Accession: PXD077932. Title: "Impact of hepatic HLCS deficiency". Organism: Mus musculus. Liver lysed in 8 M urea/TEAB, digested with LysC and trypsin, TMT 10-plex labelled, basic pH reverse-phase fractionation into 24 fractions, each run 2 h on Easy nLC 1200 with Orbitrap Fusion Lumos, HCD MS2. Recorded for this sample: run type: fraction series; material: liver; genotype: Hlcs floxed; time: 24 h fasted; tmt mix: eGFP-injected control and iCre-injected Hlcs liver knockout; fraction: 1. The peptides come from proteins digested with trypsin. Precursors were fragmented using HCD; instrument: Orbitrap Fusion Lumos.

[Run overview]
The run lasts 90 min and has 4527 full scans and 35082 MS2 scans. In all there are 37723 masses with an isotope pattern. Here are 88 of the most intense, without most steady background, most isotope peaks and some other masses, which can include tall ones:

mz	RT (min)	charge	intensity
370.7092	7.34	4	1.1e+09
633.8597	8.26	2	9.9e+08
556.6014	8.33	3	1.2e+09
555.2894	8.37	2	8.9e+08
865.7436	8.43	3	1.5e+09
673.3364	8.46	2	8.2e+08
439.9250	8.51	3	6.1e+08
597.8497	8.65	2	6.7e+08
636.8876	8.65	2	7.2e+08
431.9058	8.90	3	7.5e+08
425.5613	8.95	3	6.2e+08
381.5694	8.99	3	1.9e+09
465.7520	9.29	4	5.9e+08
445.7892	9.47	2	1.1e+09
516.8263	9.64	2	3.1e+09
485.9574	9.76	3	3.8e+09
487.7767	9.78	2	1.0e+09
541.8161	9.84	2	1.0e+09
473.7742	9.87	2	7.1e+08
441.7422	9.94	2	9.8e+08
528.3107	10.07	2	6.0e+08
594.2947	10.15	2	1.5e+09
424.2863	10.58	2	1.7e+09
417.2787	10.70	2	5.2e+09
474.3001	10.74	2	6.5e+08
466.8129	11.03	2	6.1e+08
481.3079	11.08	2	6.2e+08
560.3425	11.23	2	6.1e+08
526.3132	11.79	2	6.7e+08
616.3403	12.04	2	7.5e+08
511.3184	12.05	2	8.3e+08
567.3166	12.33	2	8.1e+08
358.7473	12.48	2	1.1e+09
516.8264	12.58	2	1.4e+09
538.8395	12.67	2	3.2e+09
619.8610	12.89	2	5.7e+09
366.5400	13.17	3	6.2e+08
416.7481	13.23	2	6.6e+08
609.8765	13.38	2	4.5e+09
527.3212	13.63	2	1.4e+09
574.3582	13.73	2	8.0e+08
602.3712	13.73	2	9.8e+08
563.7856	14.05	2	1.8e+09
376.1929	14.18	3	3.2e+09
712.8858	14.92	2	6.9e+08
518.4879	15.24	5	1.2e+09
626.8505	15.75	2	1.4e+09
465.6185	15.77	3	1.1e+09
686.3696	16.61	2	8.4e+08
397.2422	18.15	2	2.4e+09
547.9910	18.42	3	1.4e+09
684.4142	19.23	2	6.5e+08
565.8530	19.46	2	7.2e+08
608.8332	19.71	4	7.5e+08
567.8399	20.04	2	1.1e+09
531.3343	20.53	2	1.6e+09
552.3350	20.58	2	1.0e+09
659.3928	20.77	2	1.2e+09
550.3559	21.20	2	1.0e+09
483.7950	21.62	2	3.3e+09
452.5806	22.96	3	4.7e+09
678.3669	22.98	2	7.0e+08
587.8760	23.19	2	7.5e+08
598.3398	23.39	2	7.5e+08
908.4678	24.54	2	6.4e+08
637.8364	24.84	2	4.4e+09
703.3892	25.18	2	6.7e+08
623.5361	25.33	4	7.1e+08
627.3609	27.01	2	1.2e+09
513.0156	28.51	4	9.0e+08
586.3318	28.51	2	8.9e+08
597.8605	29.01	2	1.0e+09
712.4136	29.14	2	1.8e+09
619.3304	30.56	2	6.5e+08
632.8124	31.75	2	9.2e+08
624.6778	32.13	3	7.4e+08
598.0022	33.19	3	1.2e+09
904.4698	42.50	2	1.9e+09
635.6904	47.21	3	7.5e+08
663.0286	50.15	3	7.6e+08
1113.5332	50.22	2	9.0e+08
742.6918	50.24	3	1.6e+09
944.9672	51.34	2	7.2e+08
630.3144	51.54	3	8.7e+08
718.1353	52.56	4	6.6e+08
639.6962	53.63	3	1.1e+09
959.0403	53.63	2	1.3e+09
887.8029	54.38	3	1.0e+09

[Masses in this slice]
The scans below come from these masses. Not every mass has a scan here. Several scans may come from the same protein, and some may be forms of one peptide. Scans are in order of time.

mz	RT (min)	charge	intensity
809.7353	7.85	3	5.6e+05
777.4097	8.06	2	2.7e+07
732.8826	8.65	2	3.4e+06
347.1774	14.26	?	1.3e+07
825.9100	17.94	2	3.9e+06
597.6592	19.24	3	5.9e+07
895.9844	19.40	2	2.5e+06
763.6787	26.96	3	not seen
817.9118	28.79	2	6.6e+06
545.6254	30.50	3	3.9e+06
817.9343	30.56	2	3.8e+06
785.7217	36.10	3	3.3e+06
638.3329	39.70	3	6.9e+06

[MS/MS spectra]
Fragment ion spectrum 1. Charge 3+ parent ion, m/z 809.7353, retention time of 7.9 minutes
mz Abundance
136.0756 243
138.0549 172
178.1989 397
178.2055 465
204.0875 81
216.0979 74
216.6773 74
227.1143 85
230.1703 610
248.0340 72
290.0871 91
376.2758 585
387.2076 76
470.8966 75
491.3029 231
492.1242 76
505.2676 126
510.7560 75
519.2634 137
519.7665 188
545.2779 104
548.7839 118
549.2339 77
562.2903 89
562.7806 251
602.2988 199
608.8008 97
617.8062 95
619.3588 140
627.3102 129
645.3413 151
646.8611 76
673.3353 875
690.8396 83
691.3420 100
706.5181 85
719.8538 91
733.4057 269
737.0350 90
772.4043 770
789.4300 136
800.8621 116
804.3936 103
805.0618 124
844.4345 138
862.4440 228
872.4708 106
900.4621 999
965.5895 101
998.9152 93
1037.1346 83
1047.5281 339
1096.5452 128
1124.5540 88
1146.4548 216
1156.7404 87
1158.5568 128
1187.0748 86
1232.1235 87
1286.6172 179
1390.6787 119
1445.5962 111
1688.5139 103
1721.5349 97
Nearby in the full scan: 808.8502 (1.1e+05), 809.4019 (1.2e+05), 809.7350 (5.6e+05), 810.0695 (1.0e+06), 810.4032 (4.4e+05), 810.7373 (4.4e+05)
Ions assigned: b7 900.4621, b5 673.3353, b6 772.4043, whole tag 230.1703, y1 376.2758, y7 1047.5281, y4 733.4057, b9++ 562.7806, y2 491.3029, y5 862.4440, b4 602.2988, y9-NH3 1286.6172, a5 645.3413, y3 619.3588, y5-H2O 844.4345, b8++ 519.2634, y8-NH3 1158.5568, y10 1390.6787, a7 872.4708, b3 545.2779, b11++ iso1 691.3420, b10-H2O++ 617.8062, b9 1124.5540, b11++ 690.8396, b8-NH3++ 510.7560, SQ internal 216.0979
Interpretation: [+229.1629]-GEEGAVQHSQQGQENQDK[+229.1629]
How sure: very strong
Source protein: AHNAK nucleoprotein 2 (Ahnak2, A0A7N9VR94)

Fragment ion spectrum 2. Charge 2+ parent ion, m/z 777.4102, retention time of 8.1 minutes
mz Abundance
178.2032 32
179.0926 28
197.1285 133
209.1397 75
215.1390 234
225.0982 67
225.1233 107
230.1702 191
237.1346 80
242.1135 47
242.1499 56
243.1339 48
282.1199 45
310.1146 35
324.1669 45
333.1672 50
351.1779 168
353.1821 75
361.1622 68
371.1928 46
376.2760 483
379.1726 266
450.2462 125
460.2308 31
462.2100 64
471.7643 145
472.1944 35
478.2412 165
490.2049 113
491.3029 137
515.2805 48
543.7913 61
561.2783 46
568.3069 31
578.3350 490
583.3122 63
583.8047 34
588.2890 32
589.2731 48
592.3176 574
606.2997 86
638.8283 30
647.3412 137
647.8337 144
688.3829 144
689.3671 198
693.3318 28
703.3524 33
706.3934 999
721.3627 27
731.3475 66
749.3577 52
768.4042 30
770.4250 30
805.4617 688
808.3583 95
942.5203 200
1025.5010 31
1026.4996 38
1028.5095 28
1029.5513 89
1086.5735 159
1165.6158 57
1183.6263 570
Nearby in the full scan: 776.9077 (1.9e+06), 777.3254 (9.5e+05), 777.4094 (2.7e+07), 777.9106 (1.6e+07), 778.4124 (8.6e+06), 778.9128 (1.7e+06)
Ions assigned: y4 706.3934, y5 805.4617, y9++ 592.3176, y9 1183.6263, y3 578.3350, y1 376.2760, PGSH internal 379.1726, a2 215.1390, y6 942.5203, y4-NH3 689.3671, whole tag 230.1702, PGSHV internal 478.2412, y8 1086.5735, y6++ 471.7643, y4-H2O 688.3829, y10-NH3++ 647.8337, y10-H2O++ 647.3412, y2 491.3029, b2-H2O 225.1233, y7 1029.5513, PGSHVQ internal 606.2997, HV internal 237.1346, HV-CO internal 209.1397, b3-H2O 353.1821, SH internal 225.0982, b7-H2O 731.3475, y9-H2O++ 583.3122, y8++ 543.7913, y9-H2O 1165.6158, LQ internal 242.1499, b7 749.3577, b2 243.1339, y7++ 515.2805, PGS internal 242.1135, b3 371.1928, SHV internal 324.1669, GSH internal 282.1199, y9-NH3++ 583.8047, precursor-H2O++ 768.4042, a7 721.3627
Interpretation: ELQPGSHVQSDK[+229.1629]
How sure: very strong
Source protein: Choline dehydrogenase, mitochondrial (Chdh, Q8BJ64)

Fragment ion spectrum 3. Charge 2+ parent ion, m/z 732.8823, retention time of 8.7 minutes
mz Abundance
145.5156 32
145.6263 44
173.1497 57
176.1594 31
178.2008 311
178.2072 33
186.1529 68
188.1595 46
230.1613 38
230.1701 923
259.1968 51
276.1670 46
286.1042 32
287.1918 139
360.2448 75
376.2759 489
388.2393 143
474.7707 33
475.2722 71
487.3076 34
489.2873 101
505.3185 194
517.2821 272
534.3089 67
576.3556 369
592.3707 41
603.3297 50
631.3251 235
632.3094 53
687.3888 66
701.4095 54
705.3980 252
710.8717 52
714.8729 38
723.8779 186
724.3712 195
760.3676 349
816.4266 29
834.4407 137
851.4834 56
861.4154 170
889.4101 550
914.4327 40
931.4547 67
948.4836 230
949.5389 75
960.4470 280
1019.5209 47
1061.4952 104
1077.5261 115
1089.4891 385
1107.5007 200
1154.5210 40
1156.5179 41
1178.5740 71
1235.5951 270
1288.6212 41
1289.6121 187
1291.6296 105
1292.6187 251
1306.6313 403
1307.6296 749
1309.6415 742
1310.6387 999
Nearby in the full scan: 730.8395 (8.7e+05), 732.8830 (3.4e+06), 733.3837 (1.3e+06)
Ions assigned: whole tag 230.1701, b6 889.4101, y1 376.2759, b8 1089.4891, y3 576.3556, b5 760.3676, b7 960.4470, b3 517.2821, y4 705.3980, b4 631.3251, y6 948.4836, precursor-NH3++ 724.3712, y2 505.3185, precursor-H2O++ 723.8779, a6 861.4154, b2 388.2393, b1 287.1918, y5 834.4407, y7 1077.5261, a8 1061.4952, a3 489.2873, a2 360.2448, y8 1178.5740, y6-NH3 931.4547, y4-H2O 687.3888, a1 259.1968, a4 603.3297, y2-H2O 487.3076, y5-H2O 816.4266
Interpretation: [+229.1629]-GTENEEAEK[+229.1629]
How sure: very strong
Source protein: Cytosolic phospholipase A2 (Pla2g4a, P47713)

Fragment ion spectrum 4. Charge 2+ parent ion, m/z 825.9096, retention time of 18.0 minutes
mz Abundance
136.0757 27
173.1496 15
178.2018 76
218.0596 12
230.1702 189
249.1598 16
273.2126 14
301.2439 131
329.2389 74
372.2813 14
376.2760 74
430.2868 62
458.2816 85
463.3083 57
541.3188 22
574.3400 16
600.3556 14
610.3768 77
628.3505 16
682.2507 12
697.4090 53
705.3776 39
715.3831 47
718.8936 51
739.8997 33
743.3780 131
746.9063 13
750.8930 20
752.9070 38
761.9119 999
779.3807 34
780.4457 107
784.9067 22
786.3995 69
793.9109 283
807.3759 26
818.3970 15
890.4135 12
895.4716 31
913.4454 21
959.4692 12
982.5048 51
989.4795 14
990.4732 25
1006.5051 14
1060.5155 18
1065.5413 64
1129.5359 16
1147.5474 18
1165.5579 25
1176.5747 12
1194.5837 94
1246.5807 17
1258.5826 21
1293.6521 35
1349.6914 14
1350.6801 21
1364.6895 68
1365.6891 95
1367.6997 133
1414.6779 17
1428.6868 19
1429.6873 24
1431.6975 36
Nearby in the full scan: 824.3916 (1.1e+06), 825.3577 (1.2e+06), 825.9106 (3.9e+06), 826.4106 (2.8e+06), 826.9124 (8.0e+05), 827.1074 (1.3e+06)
Ions assigned: precursor-CH4SO++ 793.9109, whole tag 230.1702, a1 301.2439, b5-CH4SO 743.3780, y5-CH4SO 780.4457, b2 458.2816, y3 610.3768, b1 329.2389, y1 376.2760, a2 430.2868, y2 463.3083, y4 697.4090, y7-CH4SO 982.5048, a5 779.3807, y6-CH4SO 895.4716, b5 807.3759, b3-CH4SO 541.3188, y9-CH4SO 1258.5826, b4-CH4SO 628.3505, y8-CH4SO 1129.5359, y6 959.4692, b6-CH4SO 890.4135
Interpretation: [+229.1629]-VEM[+15.9949]SDM[+15.9949]SFSK[+229.1629]
How sure: very strong
Source protein: Beta-2-microglobulin (B2m, P01887)

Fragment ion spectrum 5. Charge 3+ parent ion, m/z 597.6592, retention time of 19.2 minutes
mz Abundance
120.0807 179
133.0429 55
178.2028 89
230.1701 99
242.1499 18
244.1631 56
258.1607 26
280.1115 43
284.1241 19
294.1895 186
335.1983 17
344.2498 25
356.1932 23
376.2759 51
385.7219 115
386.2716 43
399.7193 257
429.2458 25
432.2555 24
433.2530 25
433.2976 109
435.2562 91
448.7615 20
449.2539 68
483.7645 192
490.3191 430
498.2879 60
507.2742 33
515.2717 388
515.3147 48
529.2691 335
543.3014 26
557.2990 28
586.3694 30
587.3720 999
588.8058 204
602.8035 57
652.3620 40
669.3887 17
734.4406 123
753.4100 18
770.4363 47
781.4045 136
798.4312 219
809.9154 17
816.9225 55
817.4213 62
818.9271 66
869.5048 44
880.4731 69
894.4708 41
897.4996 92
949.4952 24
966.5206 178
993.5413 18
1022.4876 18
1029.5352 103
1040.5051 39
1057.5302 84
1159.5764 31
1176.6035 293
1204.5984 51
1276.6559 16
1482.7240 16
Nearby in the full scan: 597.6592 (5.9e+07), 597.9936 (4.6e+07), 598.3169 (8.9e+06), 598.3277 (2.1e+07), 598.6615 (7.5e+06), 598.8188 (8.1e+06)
Ions assigned: y4 587.3720, y3 490.3191, b7++ 529.2691, a8 1176.6035, b5++ 399.7193, b5 798.4312, y4++ 294.1895, imm(F) 120.0807, b5-NH3 781.4045, y5 734.4406, y2 433.2976, a7 1029.5352, whole tag 230.1701, b6 897.4996, b7 1057.5302, b6-NH3 880.4731, b6++ 449.2539, b2-NH3 498.2879, b8++ 602.8035, imm(C(cam)) 133.0429, b8 1204.5984, y1 376.2759, b2 515.3147, a5 770.4363, a6 869.5048, b1 386.2716, y6 894.4708, b4-NH3 652.3620, b7-NH3 1040.5051, b2++ 258.1607, EPG internal 284.1241, y7 993.5413, b4 669.3887, b4++ 335.1983, y10 1276.6559
Interpretation: [+229.1629]-REPGEVC[+57.0215]FPGGK[+229.1629]
How sure: very strong
Source protein: Peroxisomal coenzyme A diphosphatase NUDT7 (Nudt7, Q99P30)

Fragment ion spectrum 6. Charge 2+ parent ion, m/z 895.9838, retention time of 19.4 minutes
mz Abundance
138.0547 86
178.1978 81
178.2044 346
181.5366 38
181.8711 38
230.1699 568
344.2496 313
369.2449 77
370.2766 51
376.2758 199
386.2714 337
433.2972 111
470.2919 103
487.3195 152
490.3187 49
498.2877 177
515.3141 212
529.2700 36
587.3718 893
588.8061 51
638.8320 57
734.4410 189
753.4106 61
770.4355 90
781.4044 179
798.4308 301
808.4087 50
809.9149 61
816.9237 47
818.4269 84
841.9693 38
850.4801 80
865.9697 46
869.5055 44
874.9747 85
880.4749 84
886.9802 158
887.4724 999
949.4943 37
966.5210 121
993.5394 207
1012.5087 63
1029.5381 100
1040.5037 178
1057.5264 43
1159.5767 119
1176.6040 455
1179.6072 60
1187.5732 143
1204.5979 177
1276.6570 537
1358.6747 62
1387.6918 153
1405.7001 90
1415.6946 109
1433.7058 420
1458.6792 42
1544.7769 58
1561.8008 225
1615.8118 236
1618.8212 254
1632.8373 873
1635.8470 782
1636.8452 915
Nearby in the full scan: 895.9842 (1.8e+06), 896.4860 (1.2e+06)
Same neutral mass as scan 5, in a different charge state and at about the same time. The peaks in common include that scan's b8, y1, y2, y3, y4, y5, y7 and y10.
Ions assigned: precursor-NH3++ 887.4724, y4 587.3718, whole tag 230.1699, y10 1276.6570, a8 1176.6040, b1 386.2714, b5 798.4308, b2 515.3141, y7 993.5394, y1 376.2758, y5 734.4410, b5-NH3 781.4044, b7-NH3 1040.5037, b2-NH3 498.2877, b8 1204.5979, precursor-H2O++ 886.9802, y11-H2O 1387.6918, a2 487.3195, b8-NH3 1187.5732, y2 433.2972, b11 1415.6946, a7 1029.5381, y11 1405.7001, a5 770.4355, b6-NH3 880.4749, b10 1358.6747, y9 1179.6072, y10++ 638.8320, y3 490.3187, b7 1057.5264, b7++ 529.2700
Interpretation: [+229.1629]-REPGEVC[+57.0215]FPGGK[+229.1629]
How sure: very strong
Source protein: Peroxisomal coenzyme A diphosphatase NUDT7 (Nudt7, Q99P30)

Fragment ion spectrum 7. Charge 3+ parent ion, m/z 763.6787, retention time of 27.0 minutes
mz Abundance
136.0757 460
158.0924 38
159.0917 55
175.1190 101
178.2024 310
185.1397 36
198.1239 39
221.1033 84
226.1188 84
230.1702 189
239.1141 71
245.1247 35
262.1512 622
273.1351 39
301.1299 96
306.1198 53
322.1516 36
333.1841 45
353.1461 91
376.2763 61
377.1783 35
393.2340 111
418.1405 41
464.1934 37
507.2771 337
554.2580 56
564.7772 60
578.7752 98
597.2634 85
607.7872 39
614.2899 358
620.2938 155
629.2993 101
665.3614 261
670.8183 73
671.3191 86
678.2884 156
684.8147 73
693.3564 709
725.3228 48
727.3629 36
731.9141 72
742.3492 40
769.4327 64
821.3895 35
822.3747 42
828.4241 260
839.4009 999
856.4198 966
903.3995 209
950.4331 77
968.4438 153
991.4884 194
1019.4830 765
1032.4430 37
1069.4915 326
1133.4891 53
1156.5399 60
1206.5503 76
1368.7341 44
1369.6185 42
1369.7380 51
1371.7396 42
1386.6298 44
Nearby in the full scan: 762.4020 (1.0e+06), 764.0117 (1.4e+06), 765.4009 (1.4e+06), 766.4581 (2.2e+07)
Ions assigned: b4-NH3 839.4009, b4 856.4198, b5 1019.4830, b3 693.3564, y2 262.1512, imm(Y) 136.0757, y6-CH4SO 614.2899, b2 507.2771, y10-CH4SO 1069.4915, a3 665.3614, a4 828.4241, y8 903.3995, a5 991.4884, whole tag 230.1702, y6 678.2884, b7-H2O++ 620.2938, y9-CH4SO 968.4438, b1 393.2340, y1 175.1190, b7++ 629.2993, b6++ 578.7752, NW internal 301.1299, HT-H2O internal 221.1033, PQ internal 226.1188, y11-CH4SO 1206.5503, b8-H2O++ 684.8147, HT internal 239.1141, b6 1156.5399, imm(W) 159.0917, y10 1133.4891, b8 1386.6298, b8-NH3 1369.6185, b9++ 742.3492, PQ-CO internal 198.1239, NW-CO internal 273.1351, y1-NH3 158.0924, NWY internal 464.1934, y9 1032.4430, y2-NH3 245.1247, y3 377.1783
Interpretation: [+229.1629]-YNWYYHTEPQPGM[+15.9949]DSR
How sure: very strong
Source protein: Choline dehydrogenase, mitochondrial (Chdh, Q8BJ64)

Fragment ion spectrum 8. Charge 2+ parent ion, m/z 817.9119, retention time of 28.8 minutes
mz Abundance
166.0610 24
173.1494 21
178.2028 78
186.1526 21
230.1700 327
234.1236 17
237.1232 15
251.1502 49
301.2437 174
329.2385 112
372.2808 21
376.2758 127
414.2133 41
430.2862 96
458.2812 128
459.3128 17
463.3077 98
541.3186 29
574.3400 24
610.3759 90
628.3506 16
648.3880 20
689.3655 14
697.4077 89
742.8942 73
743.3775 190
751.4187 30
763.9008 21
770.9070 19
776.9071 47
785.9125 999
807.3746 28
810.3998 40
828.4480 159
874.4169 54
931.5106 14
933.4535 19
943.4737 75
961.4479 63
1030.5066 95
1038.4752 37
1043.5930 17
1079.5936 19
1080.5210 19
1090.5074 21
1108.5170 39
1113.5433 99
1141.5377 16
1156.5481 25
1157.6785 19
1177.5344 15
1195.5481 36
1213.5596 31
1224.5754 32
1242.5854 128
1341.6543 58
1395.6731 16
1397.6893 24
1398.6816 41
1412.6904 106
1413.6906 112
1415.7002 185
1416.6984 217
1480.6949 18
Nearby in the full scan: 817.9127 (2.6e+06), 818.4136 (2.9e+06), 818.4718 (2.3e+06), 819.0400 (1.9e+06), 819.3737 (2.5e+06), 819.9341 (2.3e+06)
Compared with scan 4, this peptide measures about 16.00 Da lighter. The peaks in common include that scan's b1, b2, b5, y1, y2, y3 and y4. Shifted by that mass: that scan's y6 to 943.4737.
Ions assigned: precursor-CH4SO++ 785.9125, whole tag 230.1700, b5-CH4SO 743.3775, a1 301.2437, y5 828.4480, b2 458.2812, y9-CH4SO 1242.5854, y1 376.2758, b1 329.2385, y8-CH4SO 1113.5433, y2 463.3077, a2 430.2862, y7 1030.5066, y3 610.3759, y4 697.4077, y6 943.4737, b7-CH4SO 961.4479, b6-CH4SO 874.4169, b8-CH4SO 1108.5170, b9-CH4SO 1195.5481, b3-CH4SO 541.3186, b5 807.3746, b4-CH4SO 628.3506, y8 1177.5344
Interpretation: [+229.1629]-VEM[+15.9949]SDMSFSK[+229.1629]
How sure: very strong
Source protein: Beta-2-microglobulin (B2m, P01887)

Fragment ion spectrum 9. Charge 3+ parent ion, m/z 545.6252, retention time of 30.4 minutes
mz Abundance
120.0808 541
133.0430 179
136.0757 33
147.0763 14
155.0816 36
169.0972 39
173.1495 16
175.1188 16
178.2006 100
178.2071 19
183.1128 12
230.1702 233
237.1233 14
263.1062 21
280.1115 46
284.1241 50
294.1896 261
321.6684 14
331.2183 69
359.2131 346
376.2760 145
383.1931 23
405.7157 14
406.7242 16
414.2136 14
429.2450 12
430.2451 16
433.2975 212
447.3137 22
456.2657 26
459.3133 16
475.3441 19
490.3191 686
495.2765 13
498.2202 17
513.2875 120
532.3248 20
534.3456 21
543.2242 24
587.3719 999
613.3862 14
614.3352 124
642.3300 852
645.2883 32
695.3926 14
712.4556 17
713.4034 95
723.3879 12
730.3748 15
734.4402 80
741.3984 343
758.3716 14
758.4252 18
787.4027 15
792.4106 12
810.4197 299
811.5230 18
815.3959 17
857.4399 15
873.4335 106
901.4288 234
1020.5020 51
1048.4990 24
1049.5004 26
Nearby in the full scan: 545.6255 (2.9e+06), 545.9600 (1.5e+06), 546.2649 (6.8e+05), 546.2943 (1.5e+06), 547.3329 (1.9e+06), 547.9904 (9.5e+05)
Against scan 6, the neutral mass is about 156.10 Da lighter. The peaks in common include scan 6's y1, y2, y3, y4 and y5. Shifted by that mass: that scan's b2 to 359.2131 (b1 here), b5 to 642.3300 (b4 here), b7 to 901.4288 (b6 here), b8 to 1048.4990 (b7 here).
Ions assigned: y4 587.3719, b4 642.3300, y3 490.3191, imm(F) 120.0808, b1 359.2131, b5 741.3984, y4++ 294.1896, b6 901.4288, whole tag 230.1702, y2 433.2975, imm(C(cam)) 133.0430, y1 376.2760, a4 614.3352, b3 513.2875, a6 873.4335, a5 713.4034, y5 734.4402, a1 331.2183, a7 1020.5020, PGE internal 284.1241, PG internal 155.0816, b2 456.2657, b7 iso1 1049.5004, b7 1048.4990, PGEVC[+57.0215] internal 543.2242, PGEV internal 383.1931, b3-H2O 495.2765, b5-H2O 723.3879
Interpretation: [+229.1629]-EPGEVC[+57.0215]FPGGK[+229.1629]
How sure: very strong
Source protein: Peroxisomal coenzyme A diphosphatase NUDT7 (Nudt7, Q99P30)

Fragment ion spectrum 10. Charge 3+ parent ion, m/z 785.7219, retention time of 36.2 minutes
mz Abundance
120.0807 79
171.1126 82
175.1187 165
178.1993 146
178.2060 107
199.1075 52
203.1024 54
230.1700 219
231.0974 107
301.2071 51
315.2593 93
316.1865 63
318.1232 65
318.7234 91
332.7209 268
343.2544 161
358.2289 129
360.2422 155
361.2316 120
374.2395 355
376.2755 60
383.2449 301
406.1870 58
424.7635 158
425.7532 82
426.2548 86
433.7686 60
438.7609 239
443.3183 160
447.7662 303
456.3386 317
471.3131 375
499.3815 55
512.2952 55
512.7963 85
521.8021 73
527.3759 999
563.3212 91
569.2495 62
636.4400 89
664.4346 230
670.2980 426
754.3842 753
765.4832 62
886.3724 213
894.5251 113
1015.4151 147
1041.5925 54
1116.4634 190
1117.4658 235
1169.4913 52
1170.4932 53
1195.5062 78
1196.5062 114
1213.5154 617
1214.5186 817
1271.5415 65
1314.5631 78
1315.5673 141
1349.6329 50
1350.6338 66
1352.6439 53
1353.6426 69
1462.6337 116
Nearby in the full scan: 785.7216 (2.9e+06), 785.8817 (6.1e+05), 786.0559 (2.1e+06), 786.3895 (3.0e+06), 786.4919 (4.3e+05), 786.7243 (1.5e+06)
Ions assigned: b3 527.3759, y10 iso1 1214.5186, y10 1213.5154, y5 670.2980, b5-H2O++ 374.2395, b2 456.3386, b6++ 447.7662, b5++ 383.2449, b4++ 332.7209, b6-H2O++ 438.7609, y9 iso1 1117.4658, b4 664.4346, whole tag 230.1700, y7 886.3724, y9 1116.4634, y1 175.1187, b1 343.2544, y8 1015.4151, y10-H2O iso1 1196.5062, b6 894.5251, TE internal 231.0974, a1 315.2593, a4 636.4400, TP-CO internal 171.1126, imm(F) 120.0807, y11 1314.5631, y10-H2O 1195.5062, y2-NH3 318.1232, b5 765.4832, y4 569.2495, y3 406.1870, a3 499.3815, b7-H2O++ 512.2952, b7 1041.5925, TE-CO internal 203.1024, TP internal 199.1075
Interpretation: [+229.1629]-ILAHTEFTPTETDTYAC[+57.0215]R
How sure: very strong
Source protein: Beta-2-microglobulin (B2m, P01887)

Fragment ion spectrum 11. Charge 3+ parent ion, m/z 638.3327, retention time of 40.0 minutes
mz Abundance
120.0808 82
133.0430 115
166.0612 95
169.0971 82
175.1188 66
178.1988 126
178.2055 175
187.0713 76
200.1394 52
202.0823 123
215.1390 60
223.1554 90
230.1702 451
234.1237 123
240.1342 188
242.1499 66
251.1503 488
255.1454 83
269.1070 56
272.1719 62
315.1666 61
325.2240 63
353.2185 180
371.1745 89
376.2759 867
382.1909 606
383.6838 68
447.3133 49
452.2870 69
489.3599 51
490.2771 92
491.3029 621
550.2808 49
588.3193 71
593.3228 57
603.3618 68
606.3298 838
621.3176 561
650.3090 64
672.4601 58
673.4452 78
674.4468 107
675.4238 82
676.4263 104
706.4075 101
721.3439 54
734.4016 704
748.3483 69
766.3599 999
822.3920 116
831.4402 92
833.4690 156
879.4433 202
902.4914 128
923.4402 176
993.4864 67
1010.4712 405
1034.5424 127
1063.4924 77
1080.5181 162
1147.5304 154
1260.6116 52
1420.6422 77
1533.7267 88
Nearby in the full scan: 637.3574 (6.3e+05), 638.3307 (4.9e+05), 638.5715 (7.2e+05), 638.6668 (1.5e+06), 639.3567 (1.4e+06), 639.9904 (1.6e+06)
Ions assigned: y4 766.3599, y1 376.2759, y3 606.3298, b7 734.4016, y2 491.3029, b3 382.1909, b6 621.3176, b2 251.1503, whole tag 230.1702, y5 879.4433, PAA internal 240.1342, PAAL internal 353.2185, y7 1080.5181, b8 833.4690, b9-H2O 902.4914, b10 1034.5424, SN internal 202.0823, imm(C(cam)) 133.0430, a7 706.4075, a2 223.1554, MPAA internal 371.1745, PA internal 169.0971, y7-NH3 1063.4924, y3-H2O 588.3193, y4-H2O 748.3483, PAALV internal 452.2870, y4++ 383.6838, y6 993.4864, SNL internal 315.1666, a6 593.3228, HM internal 269.1070, b5 550.2808
Interpretation: IHMPAALVSNLC[+57.0215]DDK[+229.1629]
How sure: very strong
Source protein: Choline dehydrogenase, mitochondrial (Chdh, Q8BJ64)

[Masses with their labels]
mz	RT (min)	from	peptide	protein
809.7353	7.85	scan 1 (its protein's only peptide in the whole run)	[+229.1629]-GEEGAVQHSQQGQENQDK[+229.1629]	Ahnak2 (rests on one peptide)
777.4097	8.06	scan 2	ELQPGSHVQSDK[+229.1629]	Chdh
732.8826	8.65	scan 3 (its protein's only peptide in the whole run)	[+229.1629]-GTENEEAEK[+229.1629]	Pla2g4a (rests on one peptide)
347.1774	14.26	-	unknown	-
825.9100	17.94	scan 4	[+229.1629]-VEM[+15.9949]SDM[+15.9949]SFSK[+229.1629]	B2m
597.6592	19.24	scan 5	[+229.1629]-REPGEVC[+57.0215]FPGGK[+229.1629]	Nudt7
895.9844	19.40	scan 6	[+229.1629]-REPGEVC[+57.0215]FPGGK[+229.1629]	Nudt7
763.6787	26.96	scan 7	[+229.1629]-YNWYYHTEPQPGM[+15.9949]DSR	Chdh
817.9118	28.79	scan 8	[+229.1629]-VEM[+15.9949]SDMSFSK[+229.1629]	B2m
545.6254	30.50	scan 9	[+229.1629]-EPGEVC[+57.0215]FPGGK[+229.1629]	Nudt7
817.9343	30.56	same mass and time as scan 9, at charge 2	[+229.1629]-EPGEVC[+57.0215]FPGGK[+229.1629]	Nudt7
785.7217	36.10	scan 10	[+229.1629]-ILAHTEFTPTETDTYAC[+57.0215]R	B2m
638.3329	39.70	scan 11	IHMPAALVSNLC[+57.0215]DDK[+229.1629]	Chdh

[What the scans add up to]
- Scans 2, 7 and 11: 3 peptides of Choline dehydrogenase, mitochondrial (Chdh, Q8BJ64). These scans cover residues 90-120 and 487-498 of its 596 residues.
- Scans 4, 8 and 10: 2 peptides of Beta-2-microglobulin (B2m, P01887). These scans cover residues 69-78 and 84-101 of its 119 residues.
- Scans 5, 6 and 9: 2 peptides of Peroxisomal coenzyme A diphosphatase NUDT7 (Nudt7, Q99P30). These scans cover residues 66-77 of its 236 residues.